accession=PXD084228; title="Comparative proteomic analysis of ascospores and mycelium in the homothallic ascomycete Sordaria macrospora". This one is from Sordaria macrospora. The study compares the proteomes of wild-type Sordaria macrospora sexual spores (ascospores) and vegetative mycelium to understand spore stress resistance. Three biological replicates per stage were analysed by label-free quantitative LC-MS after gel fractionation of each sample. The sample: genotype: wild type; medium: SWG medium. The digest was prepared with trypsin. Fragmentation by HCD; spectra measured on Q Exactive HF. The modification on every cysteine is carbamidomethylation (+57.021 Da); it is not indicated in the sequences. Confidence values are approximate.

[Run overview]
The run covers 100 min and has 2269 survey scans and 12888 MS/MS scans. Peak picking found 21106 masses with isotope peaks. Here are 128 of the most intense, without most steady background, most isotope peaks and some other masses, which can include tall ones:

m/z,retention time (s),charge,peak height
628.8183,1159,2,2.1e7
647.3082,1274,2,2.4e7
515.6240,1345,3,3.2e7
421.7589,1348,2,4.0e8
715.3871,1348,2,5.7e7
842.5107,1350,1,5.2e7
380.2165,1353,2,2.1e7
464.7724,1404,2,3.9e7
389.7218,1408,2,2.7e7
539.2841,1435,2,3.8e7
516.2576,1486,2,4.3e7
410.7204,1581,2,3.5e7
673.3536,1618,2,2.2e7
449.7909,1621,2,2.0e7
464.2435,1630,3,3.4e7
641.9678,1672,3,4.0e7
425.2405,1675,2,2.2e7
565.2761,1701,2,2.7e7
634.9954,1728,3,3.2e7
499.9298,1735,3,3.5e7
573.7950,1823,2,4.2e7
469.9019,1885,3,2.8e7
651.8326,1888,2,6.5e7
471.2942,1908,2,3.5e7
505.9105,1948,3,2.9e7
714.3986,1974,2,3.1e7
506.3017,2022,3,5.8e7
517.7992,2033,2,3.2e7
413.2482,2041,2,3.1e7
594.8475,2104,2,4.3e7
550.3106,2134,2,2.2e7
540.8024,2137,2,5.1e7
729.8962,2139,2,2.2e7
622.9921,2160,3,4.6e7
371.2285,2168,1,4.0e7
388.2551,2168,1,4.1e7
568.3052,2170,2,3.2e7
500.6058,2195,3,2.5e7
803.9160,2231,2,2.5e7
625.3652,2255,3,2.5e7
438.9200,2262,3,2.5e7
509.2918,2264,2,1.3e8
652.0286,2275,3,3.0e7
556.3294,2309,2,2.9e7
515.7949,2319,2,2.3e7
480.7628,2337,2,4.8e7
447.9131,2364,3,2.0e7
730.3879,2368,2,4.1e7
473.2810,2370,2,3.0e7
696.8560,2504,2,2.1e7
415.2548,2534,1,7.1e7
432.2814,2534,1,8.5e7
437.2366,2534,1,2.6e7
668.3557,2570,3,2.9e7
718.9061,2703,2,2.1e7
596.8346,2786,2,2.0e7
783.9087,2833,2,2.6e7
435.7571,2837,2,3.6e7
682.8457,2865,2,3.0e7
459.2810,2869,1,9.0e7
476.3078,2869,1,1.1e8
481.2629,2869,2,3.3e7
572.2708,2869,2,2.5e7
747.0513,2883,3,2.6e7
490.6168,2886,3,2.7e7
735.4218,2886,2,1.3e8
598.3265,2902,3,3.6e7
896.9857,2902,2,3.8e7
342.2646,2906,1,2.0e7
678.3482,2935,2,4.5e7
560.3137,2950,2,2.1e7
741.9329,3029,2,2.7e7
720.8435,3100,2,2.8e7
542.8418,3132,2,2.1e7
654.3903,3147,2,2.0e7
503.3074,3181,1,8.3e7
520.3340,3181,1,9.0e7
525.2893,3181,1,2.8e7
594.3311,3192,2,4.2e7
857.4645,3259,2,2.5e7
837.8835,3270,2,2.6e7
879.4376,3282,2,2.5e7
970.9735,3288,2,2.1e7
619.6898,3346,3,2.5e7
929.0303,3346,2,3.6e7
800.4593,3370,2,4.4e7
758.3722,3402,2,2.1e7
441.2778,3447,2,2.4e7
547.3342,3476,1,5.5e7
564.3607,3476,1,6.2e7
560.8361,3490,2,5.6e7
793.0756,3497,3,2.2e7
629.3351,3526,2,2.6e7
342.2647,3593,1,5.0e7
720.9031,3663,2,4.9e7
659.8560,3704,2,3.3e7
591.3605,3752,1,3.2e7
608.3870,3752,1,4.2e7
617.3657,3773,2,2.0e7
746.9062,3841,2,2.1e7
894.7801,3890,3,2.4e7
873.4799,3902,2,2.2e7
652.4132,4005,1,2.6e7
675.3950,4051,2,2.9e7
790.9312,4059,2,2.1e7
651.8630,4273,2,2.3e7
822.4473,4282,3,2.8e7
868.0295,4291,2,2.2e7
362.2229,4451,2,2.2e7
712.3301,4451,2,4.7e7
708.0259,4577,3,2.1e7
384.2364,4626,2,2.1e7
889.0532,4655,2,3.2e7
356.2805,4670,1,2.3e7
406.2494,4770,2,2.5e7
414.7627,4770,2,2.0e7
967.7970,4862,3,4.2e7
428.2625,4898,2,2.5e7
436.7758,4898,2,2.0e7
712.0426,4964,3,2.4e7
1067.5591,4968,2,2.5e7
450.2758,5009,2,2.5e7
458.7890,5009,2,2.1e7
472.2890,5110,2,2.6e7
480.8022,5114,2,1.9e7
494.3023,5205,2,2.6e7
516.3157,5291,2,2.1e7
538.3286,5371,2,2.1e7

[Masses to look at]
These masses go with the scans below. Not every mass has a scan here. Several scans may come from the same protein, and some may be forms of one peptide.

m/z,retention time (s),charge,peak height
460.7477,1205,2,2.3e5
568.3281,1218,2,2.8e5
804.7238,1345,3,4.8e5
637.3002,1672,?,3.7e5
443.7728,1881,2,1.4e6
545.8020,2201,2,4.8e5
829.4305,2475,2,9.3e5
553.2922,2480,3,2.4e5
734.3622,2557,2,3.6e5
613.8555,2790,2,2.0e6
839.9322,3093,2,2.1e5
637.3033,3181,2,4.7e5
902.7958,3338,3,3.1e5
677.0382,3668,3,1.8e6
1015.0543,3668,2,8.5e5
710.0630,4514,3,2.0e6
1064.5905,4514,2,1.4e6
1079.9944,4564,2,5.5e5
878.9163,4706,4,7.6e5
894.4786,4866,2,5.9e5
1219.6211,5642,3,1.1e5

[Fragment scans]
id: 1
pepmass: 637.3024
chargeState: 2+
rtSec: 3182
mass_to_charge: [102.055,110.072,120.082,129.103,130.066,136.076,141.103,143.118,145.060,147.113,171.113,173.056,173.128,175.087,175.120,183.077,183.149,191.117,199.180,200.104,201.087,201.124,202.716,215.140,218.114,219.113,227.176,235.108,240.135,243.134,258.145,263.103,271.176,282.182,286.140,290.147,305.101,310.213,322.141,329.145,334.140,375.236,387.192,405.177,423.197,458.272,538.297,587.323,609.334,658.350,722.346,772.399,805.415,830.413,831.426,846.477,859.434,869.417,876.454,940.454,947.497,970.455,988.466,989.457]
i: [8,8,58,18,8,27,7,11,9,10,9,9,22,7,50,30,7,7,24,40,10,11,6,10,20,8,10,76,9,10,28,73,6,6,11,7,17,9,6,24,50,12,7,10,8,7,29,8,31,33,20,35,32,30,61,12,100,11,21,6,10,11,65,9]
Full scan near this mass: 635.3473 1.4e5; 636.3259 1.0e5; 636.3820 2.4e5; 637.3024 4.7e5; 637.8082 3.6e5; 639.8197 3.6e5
Peaks accounted for: Imm-E at 102.055, Imm-F at 120.082, y1 at 175.120, a2 at 235.108, b2 at 263.103, internal-FAA at 290.147, b3 at 334.140, b4 at 405.177, y3 at 423.197, y4-CH4SO at 458.272, y6-CH4SO at 658.350, y6 at 722.346, y7-CH4SO at 805.415, y7 at 869.417, y8-CH4SO at 876.454, y8 at 940.454, y9-CH4SO at 947.497
Rank 1: DFAAFAEVTM[+15.9949]R
Probability correct: 0.99
Source protein: Diphosphomevalonate decarboxylase (SMACR_03607, A0A8S8ZZ78)

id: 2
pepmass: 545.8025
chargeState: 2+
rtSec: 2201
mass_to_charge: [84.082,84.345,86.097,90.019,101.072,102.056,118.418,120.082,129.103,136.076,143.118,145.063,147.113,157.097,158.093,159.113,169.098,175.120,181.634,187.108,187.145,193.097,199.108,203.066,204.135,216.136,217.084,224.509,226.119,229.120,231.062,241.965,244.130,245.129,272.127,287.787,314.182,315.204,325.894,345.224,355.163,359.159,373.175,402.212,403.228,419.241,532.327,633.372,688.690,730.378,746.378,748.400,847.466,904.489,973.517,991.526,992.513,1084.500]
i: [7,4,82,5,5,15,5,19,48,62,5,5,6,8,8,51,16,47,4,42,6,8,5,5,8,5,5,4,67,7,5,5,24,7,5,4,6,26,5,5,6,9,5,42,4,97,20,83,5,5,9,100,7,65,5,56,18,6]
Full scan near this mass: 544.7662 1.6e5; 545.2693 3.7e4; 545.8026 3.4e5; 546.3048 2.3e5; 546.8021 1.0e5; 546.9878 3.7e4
Peaks accounted for: Imm-L/I at 86.097, Imm-F at 120.082, internal-GV-CO at 129.103, internal-SG at 145.063, internal-GV at 157.097, y1-NH3 at 158.093, a2 at 159.113, b2-H2O at 169.098, y1 at 175.120, b2 at 187.108, a3 at 216.136, internal-DT at 217.084, b3-H2O at 226.119, b3 at 244.130, internal-PF at 245.129, internal-GVD at 272.127, internal-SGVD at 359.159, internal-GVDT at 373.175, y3-NH3 at 402.212, y3 at 419.241, y4 at 532.327, y5 at 633.372, y6 at 748.400, y7 at 847.466, y8 at 904.489, y9-H2O at 973.517, y9 at 991.526
Rank 1: VSGVDTIPFR
Probability correct: 0.99
Source protein: NAD(P)-binding domain-containing protein (SMACR_05872, A0A8S8ZKC5)

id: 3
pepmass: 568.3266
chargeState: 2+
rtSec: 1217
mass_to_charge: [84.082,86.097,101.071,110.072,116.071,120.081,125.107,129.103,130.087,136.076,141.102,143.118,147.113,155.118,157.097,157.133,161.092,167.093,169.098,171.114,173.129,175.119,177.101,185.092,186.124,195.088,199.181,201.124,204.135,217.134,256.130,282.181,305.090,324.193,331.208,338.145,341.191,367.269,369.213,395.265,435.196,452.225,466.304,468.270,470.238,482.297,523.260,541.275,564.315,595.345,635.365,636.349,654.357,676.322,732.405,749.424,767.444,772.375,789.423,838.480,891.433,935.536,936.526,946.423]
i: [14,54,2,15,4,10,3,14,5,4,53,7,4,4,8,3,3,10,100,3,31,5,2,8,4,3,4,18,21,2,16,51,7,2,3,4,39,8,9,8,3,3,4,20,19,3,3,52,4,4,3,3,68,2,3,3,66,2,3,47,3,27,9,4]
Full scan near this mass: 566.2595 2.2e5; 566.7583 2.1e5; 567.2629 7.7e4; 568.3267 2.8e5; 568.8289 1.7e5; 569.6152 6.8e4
Peaks accounted for: Imm-K-NH3 at 84.082, Imm-L/I at 86.097, Imm-H at 110.072, y1-H2O at 129.103, y1-NH3 at 130.087, internal-PA-CO at 141.102, y1 at 147.113, internal-SP-CO at 157.097, internal-HG-CO at 167.093, internal-PA at 169.098, a2 at 173.129, internal-SP at 185.092, y2-H2O at 186.124, internal-HG at 195.088, b2 at 201.124, y2 at 204.135, internal-SPA at 256.130, internal-PAL at 282.181, internal-AEH at 338.145, y3 at 341.191, b4 at 369.213, internal-PALI at 395.265, y4-H2O at 452.225, internal-PALIA at 466.304, y9 2+ at 468.270, y4 at 470.238, b5 at 482.297, y5-H2O at 523.260, y5 at 541.275, internal-PALIAE at 595.345, y6-H2O at 636.349, y6 at 654.357, y7 at 767.444, y8 at 838.480, y9 at 935.536
Rank 1: LSPALIAEHGK
Probability correct: 0.99
Source protein: Activator of Hsp90 ATPase AHSA1-like N-terminal domain-containing protein (SMACR_00671, A0A8S8ZWQ8)

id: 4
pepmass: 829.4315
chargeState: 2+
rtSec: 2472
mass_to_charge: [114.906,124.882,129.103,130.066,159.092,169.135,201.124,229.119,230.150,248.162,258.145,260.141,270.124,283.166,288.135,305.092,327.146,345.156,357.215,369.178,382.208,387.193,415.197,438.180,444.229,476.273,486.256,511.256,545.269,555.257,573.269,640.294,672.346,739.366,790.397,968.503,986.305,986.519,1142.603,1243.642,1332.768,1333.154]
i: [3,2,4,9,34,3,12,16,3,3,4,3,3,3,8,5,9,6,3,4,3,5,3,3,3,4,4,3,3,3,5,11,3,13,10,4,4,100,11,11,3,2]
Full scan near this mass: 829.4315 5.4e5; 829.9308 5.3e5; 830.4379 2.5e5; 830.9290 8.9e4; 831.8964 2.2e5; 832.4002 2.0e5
Peaks accounted for: y1-H2O at 129.103, Imm-W at 159.092, a2 at 201.124, b2 at 229.119, y2-H2O at 230.150, y2 at 248.162, internal-TGV at 258.145, internal-WT-CO at 260.141, internal-WT-H2O at 270.124, internal-WT at 288.135, internal-WTG-H2O at 327.146, internal-WTG at 345.156, internal-PVGQ at 382.208, y7-NH3 2+ at 387.193, b3 at 415.197, internal-WTGV at 444.229, y4 at 476.273, internal-PVGQE at 511.256, b5-H2O at 555.257, b5 at 573.269, internal-PVGQEE at 640.294, b6 at 672.346, y7 at 790.397, y9-H2O at 968.503, y9 at 986.519, y11 at 1142.603, y12 at 1243.642
Rank 1: VEWTGVPVGQEEVTK
Probability correct: 0.99
Source protein: Activator of Hsp90 ATPase AHSA1-like N-terminal domain-containing protein (SMACR_00671, A0A8S8ZWQ8)

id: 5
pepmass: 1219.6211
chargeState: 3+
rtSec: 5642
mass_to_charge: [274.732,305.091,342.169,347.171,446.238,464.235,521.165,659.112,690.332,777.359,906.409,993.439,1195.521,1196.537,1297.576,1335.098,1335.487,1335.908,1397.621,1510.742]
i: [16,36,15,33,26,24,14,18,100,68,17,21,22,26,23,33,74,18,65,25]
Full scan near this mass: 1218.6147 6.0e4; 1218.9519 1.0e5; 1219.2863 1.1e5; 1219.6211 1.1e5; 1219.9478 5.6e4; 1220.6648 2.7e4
Peaks accounted for: b3 at 347.171, b4 at 446.238, y4 at 464.235, y6 at 690.332, y7 at 777.359, y8 at 906.409, y9 at 993.439, y11 at 1195.521, y13 at 1397.621
Rank 1: AQFVQTNIADTLTLLEAAAATITTTTSESPETESK via the M+3 peak
Probability correct: 0.80
Lower-ranked matches: AQFVQTN[+0.9840]IADTLTLLEAAAATITTTTSESPETESK via the M+2 peak, 0.10; another sequence or form, 0.10
The 1 Da shift has two readings: isotope or deamidation.
Source protein: NAD-dependent epimerase/dehydratase domain-containing protein (SMACR_06379, A0A8S8ZH72)

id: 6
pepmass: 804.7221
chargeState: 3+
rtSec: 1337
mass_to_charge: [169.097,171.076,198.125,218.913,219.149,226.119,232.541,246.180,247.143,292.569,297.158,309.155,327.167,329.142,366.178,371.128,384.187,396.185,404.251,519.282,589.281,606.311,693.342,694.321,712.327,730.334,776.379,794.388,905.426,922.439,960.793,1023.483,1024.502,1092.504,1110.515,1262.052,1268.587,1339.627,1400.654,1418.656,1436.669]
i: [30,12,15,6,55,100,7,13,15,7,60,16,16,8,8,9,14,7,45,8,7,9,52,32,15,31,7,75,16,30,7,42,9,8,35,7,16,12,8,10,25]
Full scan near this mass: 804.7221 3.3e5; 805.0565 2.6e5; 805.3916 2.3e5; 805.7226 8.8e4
Peaks accounted for: internal-AP at 169.097, internal-PQ-CO at 198.125, a2 at 219.149, internal-PQ at 226.119, y2 at 246.180, b2 at 247.143, internal-SAPA at 327.167, internal-PQAS at 384.187, y4 at 404.251, y5 at 519.282, y6-NH3 at 589.281, y6 at 606.311, y7 at 693.342, y8-H2O at 776.379, y8 at 794.388, b9 at 905.426, y9 at 922.439, y10 at 1023.483, y11-H2O at 1092.504, y11 at 1110.515, y13 at 1268.587, y14 at 1339.627, y15-H2O at 1418.656, y15 at 1436.669
Rank 1: FVPQASTSSAPAGTSTQTSSDGTVK
Probability correct: 0.99
Source protein: Activator of Hsp90 ATPase AHSA1-like N-terminal domain-containing protein (SMACR_00671, A0A8S8ZWQ8)

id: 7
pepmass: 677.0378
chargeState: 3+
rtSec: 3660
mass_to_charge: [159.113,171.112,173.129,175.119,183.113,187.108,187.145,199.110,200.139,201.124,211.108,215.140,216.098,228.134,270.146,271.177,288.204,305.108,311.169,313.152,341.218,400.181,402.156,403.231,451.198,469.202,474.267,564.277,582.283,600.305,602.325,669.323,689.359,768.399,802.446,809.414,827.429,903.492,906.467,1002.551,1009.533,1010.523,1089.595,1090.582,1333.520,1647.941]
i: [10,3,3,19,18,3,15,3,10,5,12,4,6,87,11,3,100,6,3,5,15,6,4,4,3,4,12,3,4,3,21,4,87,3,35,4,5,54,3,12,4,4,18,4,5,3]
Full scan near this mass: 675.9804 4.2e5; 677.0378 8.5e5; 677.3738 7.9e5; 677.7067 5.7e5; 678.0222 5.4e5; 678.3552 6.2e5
Peaks accounted for: internal-SV-CO at 159.113, internal-PT-CO at 171.112, internal-SL-CO at 173.129, y1 at 175.119, internal-SL-H2O at 183.113, internal-SV at 187.108, internal-TL-CO at 187.145, internal-PT at 199.110, a2 at 200.139, internal-SL at 201.124, b2-NH3 at 211.108, internal-TL at 215.140, internal-TN at 216.098, b2 at 228.134, y2-NH3 at 271.177, y2 at 288.204, internal-PTN at 313.152, b3 at 341.218, internal-PTNS at 400.181, y3 at 403.231, y4 at 474.267, y5 at 602.325, y6 at 689.359, y7 at 802.446, b8-H2O at 809.414, b8 at 827.429, y8 at 903.492, y9 at 1002.551, b10-H2O at 1009.533, b10-NH3 at 1010.523, y10 at 1089.595
Rank 1: LNLPTNSSLSVTLSQADLR
Probability correct: 0.99
Source protein: Diphosphomevalonate decarboxylase (SMACR_03607, A0A8S8ZZ78)

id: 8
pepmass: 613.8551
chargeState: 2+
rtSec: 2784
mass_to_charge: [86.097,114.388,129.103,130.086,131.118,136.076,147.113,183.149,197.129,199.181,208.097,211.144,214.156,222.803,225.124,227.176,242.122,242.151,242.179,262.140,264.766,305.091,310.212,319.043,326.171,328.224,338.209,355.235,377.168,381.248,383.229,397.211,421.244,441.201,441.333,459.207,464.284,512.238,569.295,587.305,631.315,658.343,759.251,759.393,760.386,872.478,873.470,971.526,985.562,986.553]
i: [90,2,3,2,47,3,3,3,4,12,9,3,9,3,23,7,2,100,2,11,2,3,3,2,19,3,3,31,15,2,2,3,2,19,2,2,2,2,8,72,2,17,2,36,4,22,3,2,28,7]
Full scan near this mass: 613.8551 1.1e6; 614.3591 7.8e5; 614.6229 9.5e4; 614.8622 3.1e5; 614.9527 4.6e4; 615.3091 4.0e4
Peaks accounted for: Imm-L/I at 86.097, y1-H2O at 129.103, y1-NH3 at 130.086, y1 at 147.113, internal-PL-CO at 183.149, internal-LI-CO at 199.181, internal-PL at 211.144, a2 at 214.156, b2-NH3 at 225.124, internal-LI at 227.176, b2 at 242.151, y2 at 262.140, internal-LIT-H2O at 310.212, internal-PLD at 326.171, internal-LIT at 328.224, b3-NH3 at 338.209, b3 at 355.235, y3 at 377.168, internal-ITAP at 383.229, internal-APLD at 397.211, internal-PLDD at 441.201, y5-H2O at 569.295, y5 at 587.305, y6 at 658.343, y7 at 759.393, y8 at 872.478, y9 at 985.562
Rank 1: LQLITAPLDDK
Probability correct: 0.99
Source protein: Branched-chain-amino-acid aminotransferase (SMACR_05595, A0A8S8ZEV9)

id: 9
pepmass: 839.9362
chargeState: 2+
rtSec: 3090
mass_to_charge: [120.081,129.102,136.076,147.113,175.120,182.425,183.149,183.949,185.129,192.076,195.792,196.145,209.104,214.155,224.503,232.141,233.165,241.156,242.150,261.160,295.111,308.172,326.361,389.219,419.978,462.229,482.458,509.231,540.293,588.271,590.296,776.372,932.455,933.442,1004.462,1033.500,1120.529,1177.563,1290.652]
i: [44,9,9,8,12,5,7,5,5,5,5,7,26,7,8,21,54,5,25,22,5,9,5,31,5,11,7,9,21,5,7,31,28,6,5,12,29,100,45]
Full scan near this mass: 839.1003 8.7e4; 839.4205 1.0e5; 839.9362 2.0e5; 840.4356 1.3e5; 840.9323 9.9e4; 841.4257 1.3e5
Peaks accounted for: Imm-F at 120.081, y1 at 175.120, internal-IQ-CO at 214.155, y2 at 232.141, a2 at 233.165, internal-IQ at 242.150, b2 at 261.160, b3 at 389.219, y4 at 462.229, y5 at 590.296, y6 at 776.372, y8 at 932.455, y9 at 1033.500, y10 at 1120.529, y11 at 1177.563, y12 at 1290.652
Rank 1: FIQLGSTGVWQTEGR
Probability correct: 0.99
Source protein: NAD(P)-binding domain-containing protein (SMACR_05872, A0A8S8ZKC5)

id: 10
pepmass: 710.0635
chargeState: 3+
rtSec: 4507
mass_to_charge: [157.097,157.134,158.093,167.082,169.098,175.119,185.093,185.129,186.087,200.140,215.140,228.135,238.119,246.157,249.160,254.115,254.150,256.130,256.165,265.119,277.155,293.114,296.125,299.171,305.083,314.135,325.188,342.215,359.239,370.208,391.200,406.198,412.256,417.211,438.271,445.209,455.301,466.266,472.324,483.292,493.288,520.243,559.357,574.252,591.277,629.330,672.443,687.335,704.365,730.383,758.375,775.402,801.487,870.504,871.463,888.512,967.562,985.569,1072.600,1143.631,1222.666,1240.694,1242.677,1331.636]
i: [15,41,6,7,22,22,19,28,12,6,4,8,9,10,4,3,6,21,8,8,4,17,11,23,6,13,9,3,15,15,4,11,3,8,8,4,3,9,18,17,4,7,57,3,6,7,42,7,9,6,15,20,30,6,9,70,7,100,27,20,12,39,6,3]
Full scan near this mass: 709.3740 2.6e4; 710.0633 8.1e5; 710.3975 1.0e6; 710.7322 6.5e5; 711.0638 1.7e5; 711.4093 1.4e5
Peaks accounted for: internal-SP-CO at 157.097, a2 at 157.134, y1-NH3 at 158.093, internal-SP-H2O at 167.082, internal-PA at 169.098, y1 at 175.119, internal-SP at 185.093, b2 at 185.129, internal-AN at 186.087, internal-NL-CO at 200.140, internal-NL at 228.135, internal-PAS-H2O at 238.119, y2 at 246.157, internal-LY-CO at 249.160, internal-PAS at 256.130, b3 at 256.165, internal-YE-CO at 265.119, internal-LY at 277.155, internal-YE at 293.114, internal-PSE-H2O at 296.125, internal-IAN at 299.171, internal-PSE at 314.135, y3-NH3 at 342.215, y3 at 359.239, b4 at 370.208, internal-NLY at 391.200, internal-LYE at 406.198, internal-IANL at 412.256, y4-NH3 at 455.301, b5-NH3 at 466.266, y4 at 472.324, b5 at 483.292, y9 2+ at 493.288, internal-NLYE at 520.243, y5 at 559.357, b6-NH3 at 629.330, y6 at 672.443, b7-NH3 at 758.375, b7 at 775.402, y7 at 801.487, y8-H2O at 870.504, b8-NH3 at 871.463, y8 at 888.512, y9-H2O at 967.562, y9 at 985.569, y10 at 1072.600, y11 at 1143.631, y12 at 1240.694
Rank 1: AIANLYELPASPSELSLIAR
Probability correct: 0.99
Source protein: Diphosphomevalonate decarboxylase (SMACR_03607, A0A8S8ZZ78)

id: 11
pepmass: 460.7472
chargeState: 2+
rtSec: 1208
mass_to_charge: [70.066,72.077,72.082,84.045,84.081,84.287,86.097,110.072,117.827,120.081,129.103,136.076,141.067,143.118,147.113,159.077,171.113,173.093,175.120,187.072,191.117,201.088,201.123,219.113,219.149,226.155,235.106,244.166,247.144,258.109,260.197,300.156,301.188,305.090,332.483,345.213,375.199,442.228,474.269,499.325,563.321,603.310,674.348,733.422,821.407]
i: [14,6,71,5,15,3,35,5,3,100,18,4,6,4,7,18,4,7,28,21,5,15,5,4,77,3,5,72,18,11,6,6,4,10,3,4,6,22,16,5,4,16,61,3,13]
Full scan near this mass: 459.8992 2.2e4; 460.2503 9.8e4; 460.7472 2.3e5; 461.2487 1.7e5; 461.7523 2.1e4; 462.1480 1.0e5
Peaks accounted for: Imm-V at 72.082, Imm-E-H2O at 84.045, Imm-F at 120.081, internal-VA-CO at 143.118, internal-VA at 171.113, internal-AE-CO at 173.093, y1 at 175.120, internal-FA-CO at 191.117, internal-AE at 201.088, internal-FA at 219.113, a2 at 219.149, b2 at 247.144, internal-AEV at 300.156, y3 at 375.199, y4 at 474.269, y5 at 603.310, y6 at 674.348, y7 at 821.407
Rank 1: VFAEVAER
Probability correct: 0.99
Source protein: NAD-dependent epimerase/dehydratase domain-containing protein (SMACR_06379, A0A8S8ZH72)

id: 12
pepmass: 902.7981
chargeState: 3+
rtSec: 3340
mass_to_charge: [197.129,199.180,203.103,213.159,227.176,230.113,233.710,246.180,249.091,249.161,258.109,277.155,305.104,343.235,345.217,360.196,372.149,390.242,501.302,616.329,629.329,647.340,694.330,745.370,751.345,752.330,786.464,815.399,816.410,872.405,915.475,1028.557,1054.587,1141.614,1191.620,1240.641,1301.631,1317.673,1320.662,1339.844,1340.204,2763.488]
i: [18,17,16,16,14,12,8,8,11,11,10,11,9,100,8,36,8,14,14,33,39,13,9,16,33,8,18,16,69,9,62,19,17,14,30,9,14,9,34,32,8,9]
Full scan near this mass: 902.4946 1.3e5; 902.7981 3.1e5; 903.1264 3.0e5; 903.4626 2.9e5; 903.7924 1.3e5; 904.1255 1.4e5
Peaks accounted for: internal-PV at 197.129, b2 at 213.159, internal-TQ at 230.113, y2 at 246.180, internal-M[+15.9949]T at 249.091, internal-YL-CO at 249.161, internal-QE at 258.109, internal-YL at 277.155, y3 at 343.235, b3 at 360.196, y5 at 501.302, y6 at 616.329, b6-H2O at 629.329, b6 at 647.340, y7 at 745.370, b8-H2O at 815.399, y8 at 816.410, y9 at 915.475, y10 at 1028.557, y11 at 1191.620, y12 at 1320.662
Rank 1: VIM[+15.9949]TSVGEGPVATQEYLVAEDGTPVK
Probability correct: 0.99
Source protein: Diphosphomevalonate decarboxylase (SMACR_03607, A0A8S8ZZ78)

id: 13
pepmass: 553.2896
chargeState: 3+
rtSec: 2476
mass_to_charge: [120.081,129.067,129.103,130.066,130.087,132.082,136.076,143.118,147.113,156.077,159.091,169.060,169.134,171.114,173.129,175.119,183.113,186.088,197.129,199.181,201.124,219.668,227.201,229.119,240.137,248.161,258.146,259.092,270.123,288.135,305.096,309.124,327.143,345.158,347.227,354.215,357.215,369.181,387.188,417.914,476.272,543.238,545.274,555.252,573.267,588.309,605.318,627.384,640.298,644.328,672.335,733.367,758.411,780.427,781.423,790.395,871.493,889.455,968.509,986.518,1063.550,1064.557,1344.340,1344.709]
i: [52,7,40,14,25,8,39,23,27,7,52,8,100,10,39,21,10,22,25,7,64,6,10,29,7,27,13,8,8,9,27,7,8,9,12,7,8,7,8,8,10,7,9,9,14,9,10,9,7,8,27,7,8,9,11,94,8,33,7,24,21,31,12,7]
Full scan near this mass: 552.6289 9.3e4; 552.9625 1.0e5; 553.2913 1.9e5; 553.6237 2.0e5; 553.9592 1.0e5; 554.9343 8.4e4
Same neutral mass as scan 4, in a different charge state and at about the same time. Recurring here: that scan's b2, b5, b6, y2, y4, y7 and y9.
Peaks accounted for: y1-H2O at 129.103, y1-NH3 at 130.087, y1 at 147.113, Imm-W at 159.091, a2 at 201.124, b2 at 229.119, internal-TGV-H2O at 240.137, y2 at 248.161, internal-TGV at 258.146, internal-WTG-H2O at 327.143, internal-WTG at 345.158, y3 at 347.227, y7-NH3 2+ at 387.188, y4 at 476.272, a5 at 545.274, b5-H2O at 555.252, b5 at 573.267, y5 at 605.318, internal-PVGQEE at 640.298, b6 at 672.335, y6 at 733.367, y7 at 790.395, y8 at 889.455, y9-H2O at 968.509, y9 at 986.518
Rank 1: VEWTGVPVGQEEVTK
Probability correct: 0.99
Source protein: Activator of Hsp90 ATPase AHSA1-like N-terminal domain-containing protein (SMACR_00671, A0A8S8ZWQ8)

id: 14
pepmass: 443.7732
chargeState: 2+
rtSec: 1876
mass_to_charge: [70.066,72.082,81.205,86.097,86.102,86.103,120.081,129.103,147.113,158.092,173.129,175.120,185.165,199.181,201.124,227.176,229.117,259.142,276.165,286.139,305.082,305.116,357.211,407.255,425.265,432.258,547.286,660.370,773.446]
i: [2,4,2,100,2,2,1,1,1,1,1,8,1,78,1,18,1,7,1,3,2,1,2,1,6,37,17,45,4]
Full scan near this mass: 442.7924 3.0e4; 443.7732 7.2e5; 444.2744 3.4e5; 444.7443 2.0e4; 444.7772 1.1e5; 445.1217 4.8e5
Peaks accounted for: Imm-V at 72.082, Imm-L/I at 86.097, y1-NH3 at 158.092, internal-VT-CO at 173.129, y1 at 175.120, a2 at 199.181, internal-VT at 201.124, b2 at 227.176, internal-LD at 229.117, y2-NH3 at 259.142, y2 at 276.165, internal-LDG at 286.139, y4 at 432.258, y5 at 547.286, y6 at 660.370
Rank 1: LILDGVTR
Probability correct: 0.99
Source protein: Branched-chain-amino-acid aminotransferase (SMACR_05595, A0A8S8ZEV9)

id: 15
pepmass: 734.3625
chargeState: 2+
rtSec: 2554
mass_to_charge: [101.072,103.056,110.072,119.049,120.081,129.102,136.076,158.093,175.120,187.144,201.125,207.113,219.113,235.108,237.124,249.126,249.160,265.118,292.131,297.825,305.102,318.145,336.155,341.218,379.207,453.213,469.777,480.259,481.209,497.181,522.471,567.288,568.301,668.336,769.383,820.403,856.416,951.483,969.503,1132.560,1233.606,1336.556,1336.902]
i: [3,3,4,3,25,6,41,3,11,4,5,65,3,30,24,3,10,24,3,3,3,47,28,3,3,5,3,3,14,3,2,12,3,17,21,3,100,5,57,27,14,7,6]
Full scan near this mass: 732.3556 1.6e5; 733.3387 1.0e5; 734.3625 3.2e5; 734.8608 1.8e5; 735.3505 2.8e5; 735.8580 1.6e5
Peaks accounted for: Imm-F at 120.081, Imm-Y at 136.076, y1-NH3 at 158.093, y1 at 175.120, internal-IS at 201.125, a2 at 207.113, b2 at 235.108, internal-TY-CO at 237.124, internal-FT at 249.126, internal-TY at 265.118, b3-H2O at 318.145, b3 at 336.155, y3 at 379.207, y4 at 480.259, b4-H2O at 481.209, y5 at 567.288, y6 at 668.336, y7 at 769.383, y8 at 856.416, y9-H2O at 951.483, y9 at 969.503, y10 at 1132.560, y11 at 1233.606
Rank 1: SFTYISTTSTFGR
Probability correct: 0.99
Source protein: NAD-dependent epimerase/dehydratase domain-containing protein (SMACR_06379, A0A8S8ZH72)

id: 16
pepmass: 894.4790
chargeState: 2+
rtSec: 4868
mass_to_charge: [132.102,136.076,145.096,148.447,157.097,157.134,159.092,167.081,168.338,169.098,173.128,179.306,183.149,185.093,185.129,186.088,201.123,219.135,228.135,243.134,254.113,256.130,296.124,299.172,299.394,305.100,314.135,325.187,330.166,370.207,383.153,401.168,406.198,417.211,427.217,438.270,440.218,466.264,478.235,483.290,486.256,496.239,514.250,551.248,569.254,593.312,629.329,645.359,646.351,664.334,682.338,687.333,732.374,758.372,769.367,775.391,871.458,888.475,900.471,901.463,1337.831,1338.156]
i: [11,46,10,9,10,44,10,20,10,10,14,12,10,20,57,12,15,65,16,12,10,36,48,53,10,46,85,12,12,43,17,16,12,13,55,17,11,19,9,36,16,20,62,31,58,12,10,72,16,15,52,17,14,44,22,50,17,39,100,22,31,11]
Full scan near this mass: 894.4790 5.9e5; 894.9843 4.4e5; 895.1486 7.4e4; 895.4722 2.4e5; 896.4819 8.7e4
Compared with scan 10, the neutral mass is about 340.23 Da lighter. The peaks in common include that scan's b2, b4, b5 and b7. Shifted by that mass: that scan's y4 to 132.102 (y1 here), y5 to 219.135 (y2 here), y10 to 732.374 (y7 here), y12 to 900.471 (y9 here).
Peaks accounted for: y1 at 132.102, Imm-Y at 136.076, a2 at 157.134, b2 at 185.129, y2-H2O at 201.123, y2 at 219.135, internal-PAS at 256.130, internal-PSE-H2O at 296.124, internal-IAN at 299.172, internal-PSE at 314.135, internal-SEL at 330.166, b4 at 370.207, internal-SPSE at 401.168, internal-LYE at 406.198, internal-PSEL at 427.217, b5-NH3 at 466.264, b5 at 483.290, internal-PSELS at 514.250, internal-PASPSE at 569.254, b6-NH3 at 629.329, b6 at 646.351, y7 at 732.374, b7-NH3 at 758.372, b7 at 775.391, b8-NH3 at 871.458, b8 at 888.475, y9 at 900.471
Rank 1: AIANLYELPASPSELSL
Probability correct: 0.99
Source protein: Diphosphomevalonate decarboxylase (SMACR_03607, A0A8S8ZZ78)

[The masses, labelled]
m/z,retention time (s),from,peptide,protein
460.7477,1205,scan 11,VFAEVAER,NAD-dependent epimerase/dehydratase domain-containing protein (A0A8S8ZH72)
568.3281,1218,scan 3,LSPALIAEHGK,Activator of Hsp90 ATPase AHSA1-like N-terminal domain-containing protein (A0A8S8ZWQ8)
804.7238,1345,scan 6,FVPQASTSSAPAGTSTQTSSDGTVK,Activator of Hsp90 ATPase AHSA1-like N-terminal domain-containing protein (A0A8S8ZWQ8)
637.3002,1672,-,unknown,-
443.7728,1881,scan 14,LILDGVTR,Branched-chain-amino-acid aminotransferase (A0A8S8ZEV9)
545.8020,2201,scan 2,VSGVDTIPFR,NAD(P)-binding domain-containing protein (A0A8S8ZKC5)
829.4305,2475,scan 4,VEWTGVPVGQEEVTK,Activator of Hsp90 ATPase AHSA1-like N-terminal domain-containing protein (A0A8S8ZWQ8)
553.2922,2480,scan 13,VEWTGVPVGQEEVTK,Activator of Hsp90 ATPase AHSA1-like N-terminal domain-containing protein (A0A8S8ZWQ8)
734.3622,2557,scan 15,SFTYISTTSTFGR,NAD-dependent epimerase/dehydratase domain-containing protein (A0A8S8ZH72)
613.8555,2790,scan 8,LQLITAPLDDK,Branched-chain-amino-acid aminotransferase (A0A8S8ZEV9)
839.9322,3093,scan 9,FIQLGSTGVWQTEGR,NAD(P)-binding domain-containing protein (A0A8S8ZKC5)
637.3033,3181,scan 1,DFAAFAEVTM[+15.9949]R,Diphosphomevalonate decarboxylase (A0A8S8ZZ78)
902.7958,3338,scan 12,VIM[+15.9949]TSVGEGPVATQEYLVAEDGTPVK,Diphosphomevalonate decarboxylase (A0A8S8ZZ78)
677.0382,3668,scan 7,LNLPTNSSLSVTLSQADLR,Diphosphomevalonate decarboxylase (A0A8S8ZZ78)
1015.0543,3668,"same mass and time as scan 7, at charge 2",LNLPTNSSLSVTLSQADLR,Diphosphomevalonate decarboxylase (A0A8S8ZZ78)
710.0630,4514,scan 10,AIANLYELPASPSELSLIAR,Diphosphomevalonate decarboxylase (A0A8S8ZZ78)
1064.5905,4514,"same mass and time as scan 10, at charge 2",AIANLYELPASPSELSLIAR,Diphosphomevalonate decarboxylase (A0A8S8ZZ78)
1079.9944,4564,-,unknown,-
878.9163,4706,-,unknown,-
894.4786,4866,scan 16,AIANLYELPASPSELSL,Diphosphomevalonate decarboxylase (A0A8S8ZZ78)
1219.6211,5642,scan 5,AQFVQTNIADTLTLLEAAAATITTTTSESPETESK via the M+3 peak (uncertain),NAD-dependent epimerase/dehydratase domain-containing protein (A0A8S8ZH72)

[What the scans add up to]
- Scans 1, 7, 10, 12 and 16: 5 peptides of Diphosphomevalonate decarboxylase (SMACR_03607, A0A8S8ZZ78). These scans cover residues 30-48, 135-154, 249-259 and 366-391 of its 394 residues.
- Scans 2 and 9: 2 peptides of NAD(P)-binding domain-containing protein (SMACR_05872, A0A8S8ZKC5). These scans cover residues 43-52 and 106-120 of its 350 residues.
- Scans 3, 4, 6 and 13: 3 peptides of Activator of Hsp90 ATPase AHSA1-like N-terminal domain-containing protein (SMACR_00671, A0A8S8ZWQ8). These scans cover residues 136-146, 165-189 and 292-306 of its 327 residues.
- Scans 5, 11 and 15: 3 peptides of NAD-dependent epimerase/dehydratase domain-containing protein (SMACR_06379, A0A8S8ZH72). These scans cover residues 109-143, 152-164 and 331-338 of its 419 residues.
- Scans 8 and 14: 2 peptides of Branched-chain-amino-acid aminotransferase (SMACR_05595, A0A8S8ZEV9). These scans cover residues 293-311 of its 431 residues.